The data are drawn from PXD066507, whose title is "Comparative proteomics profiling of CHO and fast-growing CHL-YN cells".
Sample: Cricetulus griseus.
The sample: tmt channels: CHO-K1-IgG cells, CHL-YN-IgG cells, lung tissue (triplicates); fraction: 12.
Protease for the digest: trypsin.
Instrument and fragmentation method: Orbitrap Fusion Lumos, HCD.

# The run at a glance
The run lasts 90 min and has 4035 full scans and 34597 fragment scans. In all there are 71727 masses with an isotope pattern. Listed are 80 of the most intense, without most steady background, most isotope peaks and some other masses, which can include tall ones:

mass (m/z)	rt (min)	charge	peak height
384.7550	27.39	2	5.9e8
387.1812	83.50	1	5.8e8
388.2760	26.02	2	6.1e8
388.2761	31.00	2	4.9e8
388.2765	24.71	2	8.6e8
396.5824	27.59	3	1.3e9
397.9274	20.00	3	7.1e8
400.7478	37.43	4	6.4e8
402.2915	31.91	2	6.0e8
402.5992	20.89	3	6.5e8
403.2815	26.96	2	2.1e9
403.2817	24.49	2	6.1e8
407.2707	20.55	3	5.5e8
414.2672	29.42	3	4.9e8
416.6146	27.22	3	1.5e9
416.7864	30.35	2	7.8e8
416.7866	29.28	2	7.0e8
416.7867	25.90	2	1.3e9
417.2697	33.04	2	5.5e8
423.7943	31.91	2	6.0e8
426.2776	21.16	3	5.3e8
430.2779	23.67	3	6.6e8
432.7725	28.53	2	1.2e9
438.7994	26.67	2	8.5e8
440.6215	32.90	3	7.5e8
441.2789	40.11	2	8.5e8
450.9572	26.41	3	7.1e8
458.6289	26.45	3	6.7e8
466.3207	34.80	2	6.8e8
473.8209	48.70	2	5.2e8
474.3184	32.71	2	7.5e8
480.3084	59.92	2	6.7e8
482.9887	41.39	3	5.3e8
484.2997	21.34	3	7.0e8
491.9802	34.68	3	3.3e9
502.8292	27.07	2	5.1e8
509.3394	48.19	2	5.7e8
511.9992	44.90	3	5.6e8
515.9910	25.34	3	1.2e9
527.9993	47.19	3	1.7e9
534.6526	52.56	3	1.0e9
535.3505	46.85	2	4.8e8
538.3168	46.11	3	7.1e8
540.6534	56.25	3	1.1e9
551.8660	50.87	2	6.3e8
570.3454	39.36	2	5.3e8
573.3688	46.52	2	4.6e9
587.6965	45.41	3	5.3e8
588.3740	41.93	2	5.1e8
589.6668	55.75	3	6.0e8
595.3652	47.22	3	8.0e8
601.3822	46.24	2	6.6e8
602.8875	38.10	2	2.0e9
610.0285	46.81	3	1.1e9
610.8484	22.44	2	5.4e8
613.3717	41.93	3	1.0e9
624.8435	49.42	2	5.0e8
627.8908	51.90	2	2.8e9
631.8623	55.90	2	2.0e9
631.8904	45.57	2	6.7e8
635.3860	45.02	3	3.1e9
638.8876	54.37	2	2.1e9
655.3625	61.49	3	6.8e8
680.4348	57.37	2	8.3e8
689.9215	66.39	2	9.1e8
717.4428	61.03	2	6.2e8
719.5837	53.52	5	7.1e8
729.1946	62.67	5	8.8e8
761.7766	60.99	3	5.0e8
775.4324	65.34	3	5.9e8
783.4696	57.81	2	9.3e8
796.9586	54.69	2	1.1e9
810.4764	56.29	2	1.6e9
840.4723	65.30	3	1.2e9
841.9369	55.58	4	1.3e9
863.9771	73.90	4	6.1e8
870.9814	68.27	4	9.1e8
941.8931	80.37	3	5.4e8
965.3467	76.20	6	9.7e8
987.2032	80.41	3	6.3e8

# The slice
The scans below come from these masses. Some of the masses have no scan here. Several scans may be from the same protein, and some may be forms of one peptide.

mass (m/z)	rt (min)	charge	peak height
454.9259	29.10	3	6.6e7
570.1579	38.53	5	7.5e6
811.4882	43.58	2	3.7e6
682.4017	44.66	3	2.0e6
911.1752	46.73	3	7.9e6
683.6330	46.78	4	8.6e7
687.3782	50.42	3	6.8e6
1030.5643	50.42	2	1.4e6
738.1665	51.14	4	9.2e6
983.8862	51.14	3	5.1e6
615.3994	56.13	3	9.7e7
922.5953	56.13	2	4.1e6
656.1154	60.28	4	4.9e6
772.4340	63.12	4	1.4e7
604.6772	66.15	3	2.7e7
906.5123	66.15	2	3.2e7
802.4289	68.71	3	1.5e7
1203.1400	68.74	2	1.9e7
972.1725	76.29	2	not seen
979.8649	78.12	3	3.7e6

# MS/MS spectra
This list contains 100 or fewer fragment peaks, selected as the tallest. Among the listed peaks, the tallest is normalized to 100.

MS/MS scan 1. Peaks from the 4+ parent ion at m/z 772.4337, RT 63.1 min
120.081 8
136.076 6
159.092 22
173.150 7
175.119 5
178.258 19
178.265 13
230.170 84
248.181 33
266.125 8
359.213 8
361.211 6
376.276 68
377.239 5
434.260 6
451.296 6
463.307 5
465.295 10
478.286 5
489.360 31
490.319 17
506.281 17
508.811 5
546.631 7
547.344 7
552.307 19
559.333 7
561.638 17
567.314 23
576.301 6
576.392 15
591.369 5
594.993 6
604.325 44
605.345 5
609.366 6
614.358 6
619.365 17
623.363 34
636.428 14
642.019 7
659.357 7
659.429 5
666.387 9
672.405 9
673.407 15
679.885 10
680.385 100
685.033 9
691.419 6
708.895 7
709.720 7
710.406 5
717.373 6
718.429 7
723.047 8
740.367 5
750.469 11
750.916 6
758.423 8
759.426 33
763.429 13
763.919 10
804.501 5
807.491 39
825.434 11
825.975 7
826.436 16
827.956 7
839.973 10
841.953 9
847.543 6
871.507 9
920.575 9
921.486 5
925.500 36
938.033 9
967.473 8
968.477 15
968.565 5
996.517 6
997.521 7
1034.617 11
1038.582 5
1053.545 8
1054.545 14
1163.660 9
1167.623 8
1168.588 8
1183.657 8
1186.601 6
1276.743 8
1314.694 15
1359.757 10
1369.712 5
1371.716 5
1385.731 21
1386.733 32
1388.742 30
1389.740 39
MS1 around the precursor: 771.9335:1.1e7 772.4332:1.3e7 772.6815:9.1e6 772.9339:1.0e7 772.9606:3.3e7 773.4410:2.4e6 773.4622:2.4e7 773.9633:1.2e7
Top candidate: (+229.16)-K(+229.16)VNESTQNWHQLENIGNFIK(+229.16)
Probability: 99%
Source protein: Calponin (Cnn1, A0A8C2MX08)
Peak assignments:
120.081: immonium F
159.092: immonium W
230.170: whole tag
376.276: y1+
465.295: b4++
489.360: y2+
508.811: b5++
559.333: b6++
561.638: b10+++
604.325: b11+++
614.358: b7-H2O++
623.363: b7++
636.428: y3+
642.019: b12+++
680.385: b8++
685.033: b13+++
723.047: b14+++
750.469: y4+
807.491: y5+
841.953: b10++
920.575: y6+
1034.617: y7+
1163.660: y8+
1276.743: y9+
1359.757: b8+
Looks chimeric with: (+229.16)-FGIYDIDNK(+229.16), charge 2, m/z 771.93; its peaks: b2+ 434.260, y2+ 490.319, b3+ 547.344, y3+ 605.345, b4+ 710.406, y4+ 718.429, b5+ 825.434, y6+ 996.517, b7+ 1053.545

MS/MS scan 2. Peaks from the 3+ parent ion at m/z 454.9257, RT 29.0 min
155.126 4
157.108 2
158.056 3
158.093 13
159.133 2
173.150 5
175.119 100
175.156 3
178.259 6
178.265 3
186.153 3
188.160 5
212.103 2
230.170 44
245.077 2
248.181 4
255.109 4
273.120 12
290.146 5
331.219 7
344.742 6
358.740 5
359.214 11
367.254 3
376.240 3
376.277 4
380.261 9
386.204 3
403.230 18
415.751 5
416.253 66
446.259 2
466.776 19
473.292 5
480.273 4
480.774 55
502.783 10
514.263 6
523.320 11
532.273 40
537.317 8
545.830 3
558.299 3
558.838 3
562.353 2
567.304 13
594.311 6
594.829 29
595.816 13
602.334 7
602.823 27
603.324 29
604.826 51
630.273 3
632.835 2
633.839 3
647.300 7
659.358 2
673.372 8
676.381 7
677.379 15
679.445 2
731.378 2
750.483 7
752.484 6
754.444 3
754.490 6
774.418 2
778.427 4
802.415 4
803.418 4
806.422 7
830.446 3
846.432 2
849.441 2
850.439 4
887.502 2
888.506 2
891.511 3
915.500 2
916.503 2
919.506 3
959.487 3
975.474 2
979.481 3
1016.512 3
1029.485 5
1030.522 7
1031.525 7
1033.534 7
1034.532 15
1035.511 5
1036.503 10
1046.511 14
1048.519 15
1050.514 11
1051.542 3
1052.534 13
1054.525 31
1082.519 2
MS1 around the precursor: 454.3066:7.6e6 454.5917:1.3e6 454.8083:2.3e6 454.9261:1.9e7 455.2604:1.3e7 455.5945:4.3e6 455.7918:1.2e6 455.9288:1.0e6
Top candidate: (+229.16)-EK(+229.16)DELDR
Probability: 95%
Source protein: Hsp90 co-chaperone Cdc37 (Cdc37, A0A9J7GWX8)
Peak assignments:
157.108: y1-H2O+
158.093: y1-NH3+
175.119: y1+
230.170: whole tag
245.077: internal DE
273.120: y2-NH3+
290.146: y2+
331.219: a1+
358.740: b2++
359.214: b1+
386.204: y3-NH3+
403.230: y3+
416.253: b3++
473.292: internal K(+229.16)D
480.774: b4++
502.783: y6++
514.263: y4-H2O+
532.273: y4+
537.317: b5++
594.829: b6++
602.334: internal K(+229.16)DE
630.273: y5-NH3+
647.300: y5+

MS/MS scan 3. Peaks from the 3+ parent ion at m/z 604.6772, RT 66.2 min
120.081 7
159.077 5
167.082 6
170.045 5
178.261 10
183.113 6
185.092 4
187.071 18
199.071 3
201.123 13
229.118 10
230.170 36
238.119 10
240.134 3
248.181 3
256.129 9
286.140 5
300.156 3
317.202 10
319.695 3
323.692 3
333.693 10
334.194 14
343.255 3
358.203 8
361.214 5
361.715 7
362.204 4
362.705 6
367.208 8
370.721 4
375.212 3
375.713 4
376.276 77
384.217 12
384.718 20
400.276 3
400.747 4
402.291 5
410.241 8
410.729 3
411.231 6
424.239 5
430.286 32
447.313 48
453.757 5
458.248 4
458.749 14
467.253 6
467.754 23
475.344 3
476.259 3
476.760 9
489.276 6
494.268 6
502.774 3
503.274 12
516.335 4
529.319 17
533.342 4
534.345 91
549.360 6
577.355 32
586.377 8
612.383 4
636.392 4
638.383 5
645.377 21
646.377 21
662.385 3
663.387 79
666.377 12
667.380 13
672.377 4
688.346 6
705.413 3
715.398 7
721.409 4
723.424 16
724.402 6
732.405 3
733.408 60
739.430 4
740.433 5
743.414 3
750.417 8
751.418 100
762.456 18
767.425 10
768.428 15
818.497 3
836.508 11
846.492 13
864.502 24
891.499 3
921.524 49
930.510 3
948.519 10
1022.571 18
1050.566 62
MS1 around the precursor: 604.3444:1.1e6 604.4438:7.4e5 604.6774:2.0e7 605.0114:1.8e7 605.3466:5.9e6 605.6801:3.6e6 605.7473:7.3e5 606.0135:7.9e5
Top candidate: (+229.16)-SLFSSIGEVESAK(+229.16)
Probability: 99%
Source protein: ELAV-like protein (I79_013537, G3HRR5)
Peak assignments:
120.081: immonium F
159.077: internal SA
183.113: internal SI-H2O
187.071: internal GE
201.123: internal SI
229.118: internal EV
230.170: whole tag
286.140: internal GEV
300.156: internal IGE
317.202: b1+
376.276: y1+
402.291: a2+
430.286: b2+
447.313: y2+
516.335: y3-H2O+
534.345: y3+
549.360: a3+
577.355: b3+
645.377: y4-H2O+
646.377: b4-H2O+
663.387: y4+
723.424: a5+
733.408: b5-H2O+
751.418: b5+
762.456: y5+
836.508: a6+
846.492: b6-H2O+
864.502: b6+
891.499: y6+
921.524: b7+
930.510: y7-H2O+
948.519: y7+
1022.571: a8+
1050.566: b8+

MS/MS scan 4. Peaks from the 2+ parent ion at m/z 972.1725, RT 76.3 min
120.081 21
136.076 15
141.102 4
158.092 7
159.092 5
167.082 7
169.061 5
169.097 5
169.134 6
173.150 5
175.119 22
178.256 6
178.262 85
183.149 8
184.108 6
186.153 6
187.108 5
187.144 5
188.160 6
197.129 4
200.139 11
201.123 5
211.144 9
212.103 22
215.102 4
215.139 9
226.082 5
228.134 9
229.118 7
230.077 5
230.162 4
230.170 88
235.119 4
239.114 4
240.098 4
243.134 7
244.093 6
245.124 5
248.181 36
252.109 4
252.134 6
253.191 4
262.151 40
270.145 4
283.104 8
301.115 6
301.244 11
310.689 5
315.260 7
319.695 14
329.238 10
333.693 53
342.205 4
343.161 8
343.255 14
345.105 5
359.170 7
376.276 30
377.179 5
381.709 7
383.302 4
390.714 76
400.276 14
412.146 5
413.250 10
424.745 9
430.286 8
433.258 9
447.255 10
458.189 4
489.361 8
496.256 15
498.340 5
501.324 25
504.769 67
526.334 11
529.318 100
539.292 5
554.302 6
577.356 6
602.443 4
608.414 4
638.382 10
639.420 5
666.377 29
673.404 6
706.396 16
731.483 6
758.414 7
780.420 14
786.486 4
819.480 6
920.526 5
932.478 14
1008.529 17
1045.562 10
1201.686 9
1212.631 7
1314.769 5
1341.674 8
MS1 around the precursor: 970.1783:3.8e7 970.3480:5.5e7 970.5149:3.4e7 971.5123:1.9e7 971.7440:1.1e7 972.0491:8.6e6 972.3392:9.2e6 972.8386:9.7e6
Top candidate: unidentified

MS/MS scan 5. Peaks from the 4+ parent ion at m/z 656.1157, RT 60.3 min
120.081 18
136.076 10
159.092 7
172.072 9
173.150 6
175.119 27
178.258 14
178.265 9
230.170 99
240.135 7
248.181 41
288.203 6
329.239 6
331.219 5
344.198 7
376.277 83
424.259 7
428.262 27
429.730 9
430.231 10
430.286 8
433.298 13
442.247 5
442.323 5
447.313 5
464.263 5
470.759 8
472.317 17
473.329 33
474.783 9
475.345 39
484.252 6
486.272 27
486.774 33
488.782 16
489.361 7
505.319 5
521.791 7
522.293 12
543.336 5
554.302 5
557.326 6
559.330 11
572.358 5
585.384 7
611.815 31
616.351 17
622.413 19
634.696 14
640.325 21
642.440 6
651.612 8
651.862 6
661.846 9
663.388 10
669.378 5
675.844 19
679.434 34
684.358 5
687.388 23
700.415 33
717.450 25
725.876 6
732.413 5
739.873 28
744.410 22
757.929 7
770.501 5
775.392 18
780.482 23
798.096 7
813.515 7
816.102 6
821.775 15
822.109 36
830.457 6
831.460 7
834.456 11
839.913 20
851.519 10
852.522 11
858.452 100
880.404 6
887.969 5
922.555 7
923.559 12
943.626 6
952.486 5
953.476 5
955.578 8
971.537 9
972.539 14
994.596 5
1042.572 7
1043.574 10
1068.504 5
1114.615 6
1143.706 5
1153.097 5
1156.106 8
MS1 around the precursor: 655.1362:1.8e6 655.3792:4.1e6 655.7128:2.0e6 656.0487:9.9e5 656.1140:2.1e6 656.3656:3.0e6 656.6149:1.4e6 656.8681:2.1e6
Top candidate: (+229.16)-MK(+229.16)EEMDGAQAELNALK(+229.16)R
Probability: 99%
Source protein: Tumor susceptibility protein (H671_3g9447, A0A061I931)
Peak assignments:
175.119: y1+
230.170: whole tag
424.259: b3++
472.317: y6++
488.782: b4++
554.302: b5++
572.358: y8++
611.815: b6++
616.351: internal K(+229.16)EE
640.325: b7++
651.612: precursor-H2O++++
651.862: precursor-NH3++++
663.388: y10-NH3++
675.844: b8++
700.415: y11++
739.873: b9++
757.929: y12++
775.392: b10++
813.515: y5-NH3+
839.913: b11++
887.969: y14++
943.626: y6+
952.486: y15++
953.476: b13++
1143.706: y8+

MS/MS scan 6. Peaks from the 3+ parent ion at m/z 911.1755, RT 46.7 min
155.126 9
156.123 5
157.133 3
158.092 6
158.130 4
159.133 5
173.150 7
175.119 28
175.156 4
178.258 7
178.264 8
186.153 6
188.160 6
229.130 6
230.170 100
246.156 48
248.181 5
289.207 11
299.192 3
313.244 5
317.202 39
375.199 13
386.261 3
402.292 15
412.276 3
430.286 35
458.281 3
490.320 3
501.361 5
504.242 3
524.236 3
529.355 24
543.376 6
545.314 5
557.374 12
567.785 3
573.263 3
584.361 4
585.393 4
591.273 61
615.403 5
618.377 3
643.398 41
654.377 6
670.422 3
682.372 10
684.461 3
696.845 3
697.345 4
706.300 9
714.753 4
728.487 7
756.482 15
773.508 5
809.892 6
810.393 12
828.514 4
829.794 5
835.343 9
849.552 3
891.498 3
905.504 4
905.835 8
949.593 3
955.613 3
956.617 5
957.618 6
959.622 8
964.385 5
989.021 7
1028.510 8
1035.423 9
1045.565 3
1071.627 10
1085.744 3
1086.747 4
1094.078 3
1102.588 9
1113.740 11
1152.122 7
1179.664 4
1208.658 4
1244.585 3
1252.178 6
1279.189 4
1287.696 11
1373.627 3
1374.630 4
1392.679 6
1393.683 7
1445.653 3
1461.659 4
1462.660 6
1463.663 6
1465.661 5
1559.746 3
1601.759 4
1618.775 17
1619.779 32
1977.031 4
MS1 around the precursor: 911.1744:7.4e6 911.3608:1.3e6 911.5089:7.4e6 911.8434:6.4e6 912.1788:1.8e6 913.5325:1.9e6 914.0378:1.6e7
Top candidate: (+229.16)-SIVNIK(+229.16)PEK(+229.16)AEEDSEEAR
Probability: 99%
Source protein: Hsp90 co-chaperone Cdc37 (Cdc37, A0A9J7GWX8)
Peak assignments:
158.092: y1-NH3+
175.119: y1+
229.130: y2-NH3+
230.170: whole tag
246.156: y2+
289.207: a1+
317.202: b1+
375.199: y3+
402.292: a2+
412.276: b2-H2O+
430.286: b2+
501.361: a3+
504.242: y4+
529.355: b3+
557.374: b6++
573.263: y5-H2O+
584.361: internal K(+229.16)PE
585.393: internal NIK(+229.16)
591.273: y5+
615.403: a4+
643.398: b4+
670.422: b8++
684.461: internal VNIK(+229.16)
696.845: y10++
697.345: y10++ isotope
706.300: y6+
728.487: a5+
756.482: b5+
809.892: y12++
835.343: y7+
905.504: precursor-NH3+++
905.835: precursor-NH3+++ isotope
964.385: y8+
1035.423: y9+
1085.744: a6+
1086.747: a6+ isotope
1113.740: b6+
1392.679: y10+
1393.683: y10+ isotope
1601.759: y12-NH3+
1618.775: y12+
1619.779: y12+ isotope

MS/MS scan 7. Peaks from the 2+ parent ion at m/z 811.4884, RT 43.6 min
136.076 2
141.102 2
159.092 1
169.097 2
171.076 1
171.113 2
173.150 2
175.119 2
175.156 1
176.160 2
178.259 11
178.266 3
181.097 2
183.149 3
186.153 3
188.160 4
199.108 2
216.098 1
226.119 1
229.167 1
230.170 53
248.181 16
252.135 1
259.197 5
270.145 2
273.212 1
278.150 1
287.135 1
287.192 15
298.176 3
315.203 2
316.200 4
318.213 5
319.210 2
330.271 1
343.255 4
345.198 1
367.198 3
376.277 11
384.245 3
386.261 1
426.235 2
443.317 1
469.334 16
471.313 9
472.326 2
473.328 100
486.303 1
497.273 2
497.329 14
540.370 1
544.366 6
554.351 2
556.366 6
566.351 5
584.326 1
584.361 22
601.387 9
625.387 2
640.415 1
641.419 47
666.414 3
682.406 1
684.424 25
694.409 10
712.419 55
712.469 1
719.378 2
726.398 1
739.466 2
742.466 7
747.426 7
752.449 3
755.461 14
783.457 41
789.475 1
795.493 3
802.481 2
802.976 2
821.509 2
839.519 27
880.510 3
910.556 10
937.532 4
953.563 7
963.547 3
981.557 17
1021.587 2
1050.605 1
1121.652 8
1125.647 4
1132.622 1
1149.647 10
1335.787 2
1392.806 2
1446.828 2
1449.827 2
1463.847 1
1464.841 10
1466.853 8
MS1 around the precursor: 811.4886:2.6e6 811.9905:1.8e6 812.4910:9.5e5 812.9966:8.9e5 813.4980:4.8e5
Top candidate: (+229.16)-GPLSQAPTPAPK(+229.16)
Probability: 99%
Source protein: Zyxin (Zyx, A0A8C2L6K0)
Peak assignments:
141.102: internal AP-CO
169.097: internal AP
171.113: internal PT-CO
181.097: internal PT-H2O
199.108: internal PT
216.098: internal SQ
230.170: whole tag
252.135: internal APT-H2O
259.197: a1+
270.145: internal APT
287.135: internal SQA
287.192: b1+
298.176: internal PLS
367.198: internal APTP
376.277: y1+
384.245: b2+
426.235: internal PLSQ
469.334: a3+
473.328: y2+
497.273: internal PLSQA
497.329: b3+
544.366: y3+
556.366: a4+
566.351: b4-H2O+
584.361: b4+
641.419: y4+
684.424: a5+
694.409: b5-H2O+
712.419: b5+
742.466: y5+
755.461: a6+
783.457: b6+
802.481: precursor-H2O++
802.976: precursor-NH3++
821.509: y6-H2O+
839.519: y6+
880.510: b7+
910.556: y7+
953.563: a8+
963.547: b8-H2O+
981.557: b8+
1021.587: y8-NH3+
1121.652: a10+
1125.647: y9+
1132.622: b10-NH3+
1149.647: b10+
1335.787: y11+

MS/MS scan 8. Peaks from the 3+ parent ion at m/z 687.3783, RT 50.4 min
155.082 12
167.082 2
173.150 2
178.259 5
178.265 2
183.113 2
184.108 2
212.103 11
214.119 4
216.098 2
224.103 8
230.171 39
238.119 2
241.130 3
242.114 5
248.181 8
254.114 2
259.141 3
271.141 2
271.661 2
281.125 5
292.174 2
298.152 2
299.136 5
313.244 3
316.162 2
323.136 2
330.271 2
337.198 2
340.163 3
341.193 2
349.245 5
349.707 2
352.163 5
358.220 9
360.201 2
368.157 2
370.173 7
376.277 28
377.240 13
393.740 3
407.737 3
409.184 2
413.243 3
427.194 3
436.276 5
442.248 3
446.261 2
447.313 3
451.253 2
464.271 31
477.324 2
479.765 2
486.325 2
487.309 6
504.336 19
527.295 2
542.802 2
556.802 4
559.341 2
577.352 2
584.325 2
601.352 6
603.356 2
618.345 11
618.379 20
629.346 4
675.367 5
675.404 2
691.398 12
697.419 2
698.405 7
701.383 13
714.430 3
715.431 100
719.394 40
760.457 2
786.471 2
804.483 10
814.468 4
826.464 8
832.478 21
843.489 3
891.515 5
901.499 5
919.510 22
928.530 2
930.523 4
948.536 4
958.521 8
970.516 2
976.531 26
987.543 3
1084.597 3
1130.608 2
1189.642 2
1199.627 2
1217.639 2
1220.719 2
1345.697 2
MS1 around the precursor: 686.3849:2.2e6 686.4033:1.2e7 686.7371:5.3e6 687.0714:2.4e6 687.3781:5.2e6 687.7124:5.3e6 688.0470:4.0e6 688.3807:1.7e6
Top candidate: (+229.16)-FSPGTLSGPGSQPNQK(+229.16)
Probability: 99%
Source protein: Zyxin (Zyx, A0A8C2L6K0)
Peak assignments:
155.082: internal PG
184.108: internal PN-CO
212.103: internal PN
216.098: internal SQ
224.103: internal SPG-H2O
230.171: whole tag
242.114: internal SPG
299.136: internal SGPG
340.163: internal QPN
349.245: a1+
349.707: y4-NH3++
358.220: y4++
370.173: internal PGSQ
376.277: y1+
377.240: b1+
427.194: internal SQPN
436.276: a2+
446.261: b2-H2O+
464.271: b2+
486.325: y2-H2O+
487.309: y2-NH3+
504.336: y2+
542.802: y8++
601.352: y3-NH3+
618.345: b4+
618.379: y3+
691.398: a5+
697.419: y4-H2O+
698.405: y4-NH3+
701.383: b5-H2O+
715.431: y4+
719.394: b5+
804.483: a6+
814.468: b6-H2O+
826.464: y5-NH3+
832.478: b6+
843.489: y5+
891.515: a7+
901.499: b7-H2O+
919.510: b7+
930.523: y6+
948.536: a8+
958.521: b8-H2O+
970.516: y7-NH3+
976.531: b8+
987.543: y7+
1084.597: y8+
1130.608: b10+
1189.642: a11+
1199.627: b11-H2O+
1217.639: b11+
1345.697: b12+

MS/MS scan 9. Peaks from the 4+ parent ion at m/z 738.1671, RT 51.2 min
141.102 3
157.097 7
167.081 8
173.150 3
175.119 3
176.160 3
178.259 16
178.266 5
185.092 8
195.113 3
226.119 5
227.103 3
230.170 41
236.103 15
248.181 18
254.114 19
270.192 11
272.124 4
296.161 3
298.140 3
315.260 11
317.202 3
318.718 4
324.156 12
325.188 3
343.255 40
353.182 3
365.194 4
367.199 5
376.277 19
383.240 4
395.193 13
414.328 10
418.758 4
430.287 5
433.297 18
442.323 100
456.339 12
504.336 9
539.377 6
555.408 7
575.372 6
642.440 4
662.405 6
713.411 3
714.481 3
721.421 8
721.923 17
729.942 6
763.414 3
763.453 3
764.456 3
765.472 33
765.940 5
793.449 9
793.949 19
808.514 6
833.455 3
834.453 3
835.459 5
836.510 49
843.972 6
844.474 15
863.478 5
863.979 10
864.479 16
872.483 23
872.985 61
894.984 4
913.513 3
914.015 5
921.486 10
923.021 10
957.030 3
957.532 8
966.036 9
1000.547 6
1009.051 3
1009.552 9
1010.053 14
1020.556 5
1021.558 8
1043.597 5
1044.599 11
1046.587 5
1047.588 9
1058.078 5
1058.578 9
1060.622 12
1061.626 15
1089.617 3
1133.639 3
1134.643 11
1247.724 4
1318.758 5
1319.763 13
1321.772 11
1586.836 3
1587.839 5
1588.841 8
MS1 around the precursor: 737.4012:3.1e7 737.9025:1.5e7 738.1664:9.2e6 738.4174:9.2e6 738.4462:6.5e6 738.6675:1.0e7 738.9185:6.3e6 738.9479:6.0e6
Top candidate: (+229.16)-LVPPEAPSSVGTGSPQRPSLTSAQK(+229.16)
Probability: 99%
Source protein: Zyxin (Zyx, A0A8C2L6K0)
Peak assignments:
230.170: whole tag
254.114: internal PSS-H2O
272.124: internal PSS
298.140: internal PEA
315.260: a1+
324.156: internal PPE
343.255: b1+
376.277: y1+
395.193: internal PPEA
414.328: a2+
442.323: b2+
504.336: y2+
539.377: b3+
575.372: y3+
662.405: y4+
721.421: y11++
763.453: y5+
765.472: b5+
793.449: y13++
808.514: a6+
835.459: y14-NH3++
836.510: b6+
843.972: y14++
863.478: y15-H2O++
872.483: y15++
1009.051: y18++
1043.597: y8-NH3+
1060.622: y8+
1061.626: y8+ isotope
1089.617: b9-H2O+

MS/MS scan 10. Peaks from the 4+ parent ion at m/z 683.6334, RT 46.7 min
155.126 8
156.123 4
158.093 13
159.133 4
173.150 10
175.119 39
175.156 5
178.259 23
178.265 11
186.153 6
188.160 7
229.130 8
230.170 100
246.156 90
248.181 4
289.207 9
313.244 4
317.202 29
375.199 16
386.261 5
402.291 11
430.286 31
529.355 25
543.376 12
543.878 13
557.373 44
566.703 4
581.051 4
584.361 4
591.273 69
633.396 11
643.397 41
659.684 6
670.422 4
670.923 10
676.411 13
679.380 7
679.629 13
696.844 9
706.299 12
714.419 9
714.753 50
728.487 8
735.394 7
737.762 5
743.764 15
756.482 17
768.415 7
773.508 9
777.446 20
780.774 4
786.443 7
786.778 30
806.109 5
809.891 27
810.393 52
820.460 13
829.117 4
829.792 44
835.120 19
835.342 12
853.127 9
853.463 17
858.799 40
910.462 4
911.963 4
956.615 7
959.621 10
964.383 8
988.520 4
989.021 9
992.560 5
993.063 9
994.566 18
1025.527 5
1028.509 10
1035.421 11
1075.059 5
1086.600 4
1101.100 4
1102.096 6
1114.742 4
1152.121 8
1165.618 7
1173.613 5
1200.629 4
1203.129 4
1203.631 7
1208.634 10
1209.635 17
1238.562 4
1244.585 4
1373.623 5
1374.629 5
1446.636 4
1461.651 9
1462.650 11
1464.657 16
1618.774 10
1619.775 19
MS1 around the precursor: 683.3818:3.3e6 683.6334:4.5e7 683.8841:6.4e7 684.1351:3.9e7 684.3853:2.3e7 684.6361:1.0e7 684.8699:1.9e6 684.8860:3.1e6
The same neutral mass as scan 6, at another charge and at about the same time. The peaks in common include scan 6's y5+, y6+, y7+, y8+, y9+, y10++, y12+ and y12++.
Top candidate: (+229.16)-SIVNIK(+229.16)PEK(+229.16)AEEDSEEAR
Probability: 99%
Source protein: Hsp90 co-chaperone Cdc37 (Cdc37, A0A9J7GWX8)
Peak assignments:
158.093: y1-NH3+
175.119: y1+
229.130: y2-NH3+
230.170: whole tag
246.156: y2+
289.207: a1+
317.202: b1+
375.199: y3+
402.291: a2+
430.286: b2+
529.355: b3+
557.373: b6++
584.361: internal K(+229.16)PE
591.273: y5+
643.397: b4+
670.422: b8++
679.380: precursor-NH3++++
679.629: precursor-NH3++++ isotope
696.844: y10++
706.299: y6+
714.419: b13+++
728.487: a5+
756.482: b5+
786.443: b15+++
809.891: y12++
810.393: y12++ isotope
835.342: y7+
964.383: y8+
988.520: y13++
989.021: y13++ isotope
1035.421: y9+
1618.774: y12+
1619.775: y12+ isotope

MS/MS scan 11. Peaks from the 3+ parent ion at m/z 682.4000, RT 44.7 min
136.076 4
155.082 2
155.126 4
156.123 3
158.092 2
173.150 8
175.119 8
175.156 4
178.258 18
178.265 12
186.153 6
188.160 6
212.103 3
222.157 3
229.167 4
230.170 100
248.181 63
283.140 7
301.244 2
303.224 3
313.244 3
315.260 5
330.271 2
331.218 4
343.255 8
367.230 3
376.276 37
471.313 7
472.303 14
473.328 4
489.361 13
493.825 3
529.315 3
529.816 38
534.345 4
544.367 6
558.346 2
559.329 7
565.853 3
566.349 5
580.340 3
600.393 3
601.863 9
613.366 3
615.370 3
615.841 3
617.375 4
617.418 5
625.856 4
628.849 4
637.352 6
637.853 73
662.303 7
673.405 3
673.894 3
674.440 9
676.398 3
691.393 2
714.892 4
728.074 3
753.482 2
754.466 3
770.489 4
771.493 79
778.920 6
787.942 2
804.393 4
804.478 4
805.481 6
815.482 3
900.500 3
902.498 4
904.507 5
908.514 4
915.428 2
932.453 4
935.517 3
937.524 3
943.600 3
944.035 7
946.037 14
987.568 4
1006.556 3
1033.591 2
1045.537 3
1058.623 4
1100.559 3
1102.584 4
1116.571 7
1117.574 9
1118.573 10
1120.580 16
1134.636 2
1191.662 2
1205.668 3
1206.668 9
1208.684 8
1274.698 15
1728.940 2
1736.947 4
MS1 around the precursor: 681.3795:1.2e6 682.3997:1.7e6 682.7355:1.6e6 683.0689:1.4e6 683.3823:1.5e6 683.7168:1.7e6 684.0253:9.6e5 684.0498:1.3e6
Top candidate: (+229.16)-LQK(+229.16)DDTDPGQLK(+229.16)
Probability: 99%
Source protein: Origin recognition complex subunit 5 (Orc5, Q4U3P9)
Peak assignments:
155.082: internal PG
230.170: whole tag
283.140: internal PGQ
315.260: a1+
343.255: b1+
376.276: y1+
471.313: b2+
472.303: b4++
489.361: y2+
529.816: b5++
580.340: b6++
600.393: y3-NH3+
617.418: y3+
628.849: b7-H2O++
637.853: b7++
674.440: y4+
676.398: precursor-H2O+++
714.892: b9++
754.466: y5-NH3+
771.493: y5+
778.920: b10++
787.942: y10++
943.600: b4+
987.568: y7+
1058.623: b5+
1102.584: y8+
1274.698: b7+

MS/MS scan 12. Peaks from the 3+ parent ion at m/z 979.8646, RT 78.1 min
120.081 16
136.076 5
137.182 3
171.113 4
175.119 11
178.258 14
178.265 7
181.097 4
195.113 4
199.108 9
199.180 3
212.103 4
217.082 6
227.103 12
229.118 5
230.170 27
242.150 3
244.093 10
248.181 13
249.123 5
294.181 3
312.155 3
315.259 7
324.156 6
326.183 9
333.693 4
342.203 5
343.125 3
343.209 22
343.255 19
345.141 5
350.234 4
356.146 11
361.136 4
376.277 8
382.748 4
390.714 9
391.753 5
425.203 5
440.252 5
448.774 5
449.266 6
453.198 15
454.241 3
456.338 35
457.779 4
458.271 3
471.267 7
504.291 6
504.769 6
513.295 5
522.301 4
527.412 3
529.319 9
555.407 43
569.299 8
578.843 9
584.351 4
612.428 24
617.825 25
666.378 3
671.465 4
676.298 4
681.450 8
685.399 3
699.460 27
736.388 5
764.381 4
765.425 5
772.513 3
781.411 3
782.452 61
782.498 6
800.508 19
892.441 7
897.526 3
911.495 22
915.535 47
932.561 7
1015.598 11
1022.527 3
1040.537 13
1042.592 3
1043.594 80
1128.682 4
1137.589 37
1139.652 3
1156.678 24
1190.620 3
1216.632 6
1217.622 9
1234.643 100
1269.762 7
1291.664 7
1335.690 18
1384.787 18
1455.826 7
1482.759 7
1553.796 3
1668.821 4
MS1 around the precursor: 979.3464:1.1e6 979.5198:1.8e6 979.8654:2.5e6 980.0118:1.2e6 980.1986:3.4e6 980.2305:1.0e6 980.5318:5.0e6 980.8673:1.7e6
Top candidate: (+229.16)-LLVGSTDQLLDAFTPPEEPTLQPAR
Probability: 99%
Source protein: Ribosome biogenesis protein BOP1 (Bop1, G3HWM5)
Peak assignments:
120.081: immonium F
171.113: internal TP-CO
175.119: y1+
181.097: internal TP-H2O
195.113: internal PP
199.108: internal TP
217.082: internal TD
227.103: internal PE
229.118: internal LD
230.170: whole tag
242.150: internal QL
244.093: internal DQ
249.123: internal FT
315.259: a1+
324.156: internal PPE
326.183: y3-NH3+
342.203: internal LLD
343.209: y3+
343.255: b1+
345.141: internal TDQ
356.146: internal PEE
361.136: internal GSTD
425.203: internal TPPE
440.252: internal PTLQ
453.198: internal PPEE
454.241: y4-NH3+
456.338: b2+
471.267: y4+
527.412: a3+
555.407: b3+
569.299: y10++
584.351: y5+
612.428: b4+
617.825: y11++
671.465: a5+
681.450: b5-H2O+
685.399: y6+
699.460: b5+
765.425: y7-NH3+
772.513: a6+
782.452: y7+
782.498: b6-H2O+
800.508: b6+
897.526: b7-H2O+
911.495: y8+
915.535: b7+
1015.598: a8+
1022.527: y9-H2O+
1040.537: y9+
1043.594: b8+
1128.682: a9+
1137.589: y10+
1139.652: b9-NH3+
1156.678: b9+
1216.632: y11-H2O+
1217.622: y11-NH3+
1234.643: y11+
1269.762: b10+
1335.690: y12+
1384.787: b11+
1455.826: b12+
1482.759: y13+
1553.796: y14+
1668.821: y15+

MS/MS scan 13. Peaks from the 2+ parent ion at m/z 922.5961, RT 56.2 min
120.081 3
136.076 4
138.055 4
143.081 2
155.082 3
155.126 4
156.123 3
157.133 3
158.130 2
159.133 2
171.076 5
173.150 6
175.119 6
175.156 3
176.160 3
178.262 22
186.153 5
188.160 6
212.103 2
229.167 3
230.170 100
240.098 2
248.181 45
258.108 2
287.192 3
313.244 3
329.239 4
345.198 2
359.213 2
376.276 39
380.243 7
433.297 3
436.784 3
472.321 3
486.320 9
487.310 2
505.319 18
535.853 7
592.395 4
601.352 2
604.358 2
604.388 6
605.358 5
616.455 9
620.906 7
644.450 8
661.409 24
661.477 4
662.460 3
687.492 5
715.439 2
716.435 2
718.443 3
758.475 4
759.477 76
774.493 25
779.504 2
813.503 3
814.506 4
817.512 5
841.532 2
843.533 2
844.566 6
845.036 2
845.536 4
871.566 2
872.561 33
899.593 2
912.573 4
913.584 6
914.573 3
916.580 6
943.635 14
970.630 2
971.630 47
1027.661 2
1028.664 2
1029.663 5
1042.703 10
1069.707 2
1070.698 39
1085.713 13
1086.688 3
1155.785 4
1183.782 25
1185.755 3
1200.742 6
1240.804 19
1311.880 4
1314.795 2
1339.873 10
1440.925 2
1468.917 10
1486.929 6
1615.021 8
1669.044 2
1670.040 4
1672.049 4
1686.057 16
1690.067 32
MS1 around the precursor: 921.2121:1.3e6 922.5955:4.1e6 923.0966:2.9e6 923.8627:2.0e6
Top candidate: (+229.16)-GK(+229.16)DIVVLGVEK(+229.16)
Probability: 99%
Source protein: Proteasome subunit alpha type (Psma7, A0A3L7HJ58)
Peak assignments:
230.170: whole tag
287.192: b1+
376.276: y1+
486.320: b5++
487.310: y2-H2O+
505.319: y2+
535.853: b6++
592.395: b7++
604.388: y3+
616.455: a2+
620.906: b8++
644.450: b2+
661.409: y4+
759.477: b3+
774.493: y5+
779.504: y10++
844.566: a4+
872.561: b4+
913.584: precursor-H2O++
943.635: a5+
971.630: b5+
1042.703: a6+
1070.698: b6+
1085.713: y8+
1155.785: a7+
1183.782: b7+
1200.742: y9+
1240.804: b8+
1311.880: a9+
1339.873: b9+
1440.925: a10+
1468.917: b10+

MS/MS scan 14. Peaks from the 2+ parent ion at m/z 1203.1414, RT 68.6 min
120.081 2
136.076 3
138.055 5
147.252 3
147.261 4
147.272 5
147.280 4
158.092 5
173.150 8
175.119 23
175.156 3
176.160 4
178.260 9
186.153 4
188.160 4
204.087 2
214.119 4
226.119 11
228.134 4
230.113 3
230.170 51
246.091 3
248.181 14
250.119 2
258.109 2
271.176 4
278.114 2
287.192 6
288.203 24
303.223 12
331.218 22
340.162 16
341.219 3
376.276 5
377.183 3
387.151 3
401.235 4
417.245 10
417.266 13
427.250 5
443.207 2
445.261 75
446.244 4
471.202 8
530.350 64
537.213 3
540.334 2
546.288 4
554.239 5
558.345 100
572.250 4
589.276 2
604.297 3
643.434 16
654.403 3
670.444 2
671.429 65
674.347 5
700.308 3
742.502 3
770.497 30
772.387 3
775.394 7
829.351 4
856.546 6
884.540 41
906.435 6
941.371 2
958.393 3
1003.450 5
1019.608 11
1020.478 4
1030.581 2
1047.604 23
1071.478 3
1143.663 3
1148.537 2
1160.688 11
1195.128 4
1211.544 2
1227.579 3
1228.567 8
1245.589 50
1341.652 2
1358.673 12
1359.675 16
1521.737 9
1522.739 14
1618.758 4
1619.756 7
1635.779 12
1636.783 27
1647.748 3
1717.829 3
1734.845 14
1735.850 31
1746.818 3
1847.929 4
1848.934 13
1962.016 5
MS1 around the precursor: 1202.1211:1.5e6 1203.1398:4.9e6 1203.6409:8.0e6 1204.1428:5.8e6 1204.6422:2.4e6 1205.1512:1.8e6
Top candidate: (+229.16)-TNLIVNYLPQNMTQEELR
Probability: 99%
Source protein: ELAV-like protein (I79_013537, G3HRR5)
Peak assignments:
136.076: immonium Y
158.092: y1-NH3+
175.119: y1+
214.119: internal VN
226.119: internal PQ
228.134: internal NL
230.113: internal TQ
230.170: whole tag
246.091: internal NM
250.119: internal NY-CO
258.109: internal QE
271.176: y2-NH3+
278.114: internal NY
288.203: y2+
303.223: a1+
331.218: b1+
340.162: internal PQN
341.219: internal NLI
377.183: internal VNY
387.151: internal QEE
417.245: y3+
417.266: a2+
427.250: b2-H2O+
445.261: b2+
471.202: internal PQNM
530.350: a3+
540.334: b3-H2O+
546.288: y4+
558.345: b3+
572.250: internal PQNMT
643.434: a4+
654.403: b4-NH3+
671.429: b4+
674.347: y5+
700.308: internal PQNMTQ
742.502: a5+
770.497: b5+
775.394: y6+
856.546: a6+
884.540: b6+
906.435: y7+
1003.450: y8-NH3+
1019.608: a7+
1020.478: y8+
1030.581: b7-NH3+
1047.604: b7+
1143.663: b8-NH3+
1148.537: y9+
1160.688: b8+
1227.579: y10-H2O+
1228.567: y10-NH3+
1245.589: y10+
1341.652: y11-NH3+
1358.673: y11+
1359.675: y11+ isotope
1521.737: y12+
1522.739: y12+ isotope
1618.758: y13-NH3+
1619.756: y13-NH3+ isotope
1635.779: y13+
1717.829: y14-NH3+
1734.845: y14+
1847.929: y15+

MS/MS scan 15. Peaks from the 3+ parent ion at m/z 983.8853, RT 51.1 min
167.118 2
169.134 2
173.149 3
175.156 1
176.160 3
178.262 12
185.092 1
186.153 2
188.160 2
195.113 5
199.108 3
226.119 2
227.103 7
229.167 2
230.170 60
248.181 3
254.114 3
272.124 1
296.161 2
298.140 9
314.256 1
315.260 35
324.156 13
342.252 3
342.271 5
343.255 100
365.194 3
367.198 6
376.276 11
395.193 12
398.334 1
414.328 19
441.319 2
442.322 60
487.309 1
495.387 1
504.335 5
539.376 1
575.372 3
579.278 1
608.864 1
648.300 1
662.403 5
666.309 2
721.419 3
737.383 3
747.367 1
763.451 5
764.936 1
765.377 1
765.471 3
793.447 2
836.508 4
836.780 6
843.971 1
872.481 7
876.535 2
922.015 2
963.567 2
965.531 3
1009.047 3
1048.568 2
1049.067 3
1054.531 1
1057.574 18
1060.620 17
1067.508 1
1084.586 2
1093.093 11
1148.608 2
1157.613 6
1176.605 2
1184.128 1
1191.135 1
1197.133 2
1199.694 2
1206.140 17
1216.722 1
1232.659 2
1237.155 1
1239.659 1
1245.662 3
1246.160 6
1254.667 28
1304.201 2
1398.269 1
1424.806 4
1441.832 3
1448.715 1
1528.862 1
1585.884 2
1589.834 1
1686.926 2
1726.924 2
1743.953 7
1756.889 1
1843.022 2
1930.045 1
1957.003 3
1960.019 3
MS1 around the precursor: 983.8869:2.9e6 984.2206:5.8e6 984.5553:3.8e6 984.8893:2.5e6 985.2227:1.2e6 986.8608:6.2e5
The same neutral mass as scan 9, at another charge and at about the same time. Recurring here: scan 9's y4+, y5+, y8+, y11++, y13++, y14++, y15++ and y18++.
Top candidate: (+229.16)-LVPPEAPSSVGTGSPQRPSLTSAQK(+229.16)
Probability: 99%
Source protein: Zyxin (Zyx, A0A8C2L6K0)
Peak assignments:
167.118: internal PP-CO
185.092: internal PS
195.113: internal PP
199.108: internal PE-CO
226.119: internal PQ
227.103: internal PE
230.170: whole tag
254.114: internal PSS-H2O
272.124: internal PSS
298.140: internal PEA
315.260: a1+
324.156: internal PPE
343.255: b1+
376.276: y1+
395.193: internal PPEA
414.328: a2+
442.322: b2+
487.309: y2-NH3+
504.335: y2+
539.376: b3+
575.372: y3+
579.278: internal PPEAPS
608.864: y9++
662.403: y4+
721.419: y11++
763.451: y5+
764.936: y12++
765.471: b5+
793.447: y13++
836.508: b6+
836.780: y23+++
843.971: y14++
872.481: y15++
876.535: y6+
922.015: y16++
963.567: y7+
965.531: y17++
1009.047: y18++
1048.568: y19-H2O++
1049.067: y19-NH3++
1057.574: y19++
1060.620: y8+
1084.586: y20-NH3++
1093.093: y20++
1148.608: y21-H2O++
1157.613: y21++
1197.133: y22-H2O++
1199.694: y9-NH3+
1206.140: y22++
1216.722: y9+
1245.662: y23-H2O++
1246.160: y23-NH3++
1254.667: y23++
1304.201: y24++
1424.806: y11-NH3+
1441.832: y11+
1528.862: y12+
1585.884: y13+
1686.926: y14+
1726.924: y15-NH3+
1743.953: y15+
1843.022: y16+
1930.045: y17+

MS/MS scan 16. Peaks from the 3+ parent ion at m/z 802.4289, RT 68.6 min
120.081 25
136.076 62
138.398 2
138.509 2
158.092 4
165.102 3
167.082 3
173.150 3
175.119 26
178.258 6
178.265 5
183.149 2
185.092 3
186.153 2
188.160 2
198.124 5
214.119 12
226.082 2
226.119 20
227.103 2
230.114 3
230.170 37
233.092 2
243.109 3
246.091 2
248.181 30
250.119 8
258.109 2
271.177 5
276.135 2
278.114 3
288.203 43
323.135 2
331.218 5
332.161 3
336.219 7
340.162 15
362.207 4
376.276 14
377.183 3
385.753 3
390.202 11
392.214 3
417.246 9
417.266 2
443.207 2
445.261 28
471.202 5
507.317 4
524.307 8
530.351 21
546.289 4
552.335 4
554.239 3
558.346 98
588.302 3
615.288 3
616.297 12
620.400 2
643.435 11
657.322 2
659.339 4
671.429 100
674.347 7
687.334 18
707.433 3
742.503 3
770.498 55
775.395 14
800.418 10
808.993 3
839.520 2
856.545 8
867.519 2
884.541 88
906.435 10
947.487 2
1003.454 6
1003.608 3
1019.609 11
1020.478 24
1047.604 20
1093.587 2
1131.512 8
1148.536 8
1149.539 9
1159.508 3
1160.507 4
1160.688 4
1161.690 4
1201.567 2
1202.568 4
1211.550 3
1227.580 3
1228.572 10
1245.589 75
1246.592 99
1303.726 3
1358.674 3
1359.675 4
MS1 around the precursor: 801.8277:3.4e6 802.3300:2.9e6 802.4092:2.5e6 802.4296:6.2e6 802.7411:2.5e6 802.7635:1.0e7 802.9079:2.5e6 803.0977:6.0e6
Same neutral mass as scan 14, in a different charge state and at about the same time. Recurring here: scan 14's y4+, y5+, y6+, y7+, y8+, y9+, y10+ and y11+.
Top candidate: (+229.16)-TNLIVNYLPQNMTQEELR
Probability: 99%
Source protein: ELAV-like protein (I79_013537, G3HRR5)
Peak assignments:
136.076: immonium Y
158.092: y1-NH3+
175.119: y1+
198.124: internal PQ-CO
214.119: internal VN
226.119: internal PQ
230.114: internal TQ
230.170: whole tag
243.109: internal QN
246.091: internal NM
250.119: internal NY-CO
258.109: internal QE
271.177: y2-NH3+
278.114: internal NY
288.203: y2+
331.218: b1+
340.162: internal PQN
377.183: internal VNY
417.246: y3+
417.266: a2+
445.261: b2+
471.202: internal PQNM
530.351: a3+
546.289: y4+
558.346: b3+
643.435: a4+
657.322: y5-NH3+
671.429: b4+
674.347: y5+
742.503: a5+
770.498: b5+
775.395: y6+
856.545: a6+
867.519: b6-NH3+
884.541: b6+
906.435: y7+
1003.454: y8-NH3+
1019.609: a7+
1020.478: y8+
1047.604: b7+
1131.512: y9-NH3+
1148.536: y9+
1149.539: y9+ isotope
1160.688: b8+
1161.690: b8+ isotope
1227.580: y10-H2O+
1228.572: y10-NH3+
1245.589: y10+
1246.592: y10+ isotope
1358.674: y11+
1359.675: y11+ isotope

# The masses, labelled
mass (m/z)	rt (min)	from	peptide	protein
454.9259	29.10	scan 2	(+229.16)-EK(+229.16)DELDR	Cdc37
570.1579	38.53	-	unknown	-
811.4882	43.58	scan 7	(+229.16)-GPLSQAPTPAPK(+229.16)	Zyx
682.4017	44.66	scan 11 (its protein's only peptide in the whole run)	(+229.16)-LQK(+229.16)DDTDPGQLK(+229.16)	Orc5 (rests on one peptide)
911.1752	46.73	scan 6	(+229.16)-SIVNIK(+229.16)PEK(+229.16)AEEDSEEAR	Cdc37
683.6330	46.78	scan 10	(+229.16)-SIVNIK(+229.16)PEK(+229.16)AEEDSEEAR	Cdc37
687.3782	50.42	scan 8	(+229.16)-FSPGTLSGPGSQPNQK(+229.16)	Zyx
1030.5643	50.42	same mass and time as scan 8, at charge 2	(+229.16)-FSPGTLSGPGSQPNQK(+229.16)	Zyx
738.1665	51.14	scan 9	(+229.16)-LVPPEAPSSVGTGSPQRPSLTSAQK(+229.16)	Zyx
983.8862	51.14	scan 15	(+229.16)-LVPPEAPSSVGTGSPQRPSLTSAQK(+229.16)	Zyx
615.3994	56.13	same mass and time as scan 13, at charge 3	(+229.16)-GK(+229.16)DIVVLGVEK(+229.16)	Psma7
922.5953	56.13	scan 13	(+229.16)-GK(+229.16)DIVVLGVEK(+229.16)	Psma7
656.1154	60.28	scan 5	(+229.16)-MK(+229.16)EEMDGAQAELNALK(+229.16)R	Tumor susceptibility protein (A0A061I931)
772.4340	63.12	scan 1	(+229.16)-K(+229.16)VNESTQNWHQLENIGNFIK(+229.16)	Cnn1
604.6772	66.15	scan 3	(+229.16)-SLFSSIGEVESAK(+229.16)	ELAV-like protein (G3HRR5)
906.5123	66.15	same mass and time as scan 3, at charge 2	(+229.16)-SLFSSIGEVESAK(+229.16)	ELAV-like protein (G3HRR5)
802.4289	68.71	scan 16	(+229.16)-TNLIVNYLPQNMTQEELR	ELAV-like protein (G3HRR5)
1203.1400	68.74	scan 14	(+229.16)-TNLIVNYLPQNMTQEELR	ELAV-like protein (G3HRR5)
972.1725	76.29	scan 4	unknown	-
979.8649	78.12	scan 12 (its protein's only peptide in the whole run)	(+229.16)-LLVGSTDQLLDAFTPPEEPTLQPAR	Bop1 (rests on one peptide)

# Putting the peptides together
- Scans 2, 6 and 10: 2 peptides of Hsp90 co-chaperone Cdc37 (Cdc37, A0A9J7GWX8). These scans cover residues 46-52 and 177-194 of its 428 residues.
- Scans 3, 14 and 16: 2 peptides of ELAV-like protein (I79_013537, G3HRR5). These scans cover residues 12-42 of its 335 residues.
- Scans 7, 8, 9 and 15: 3 peptides of Zyxin (Zyx, A0A8C2L6K0). These scans cover residues 245-256 and 271-311 of its 579 residues.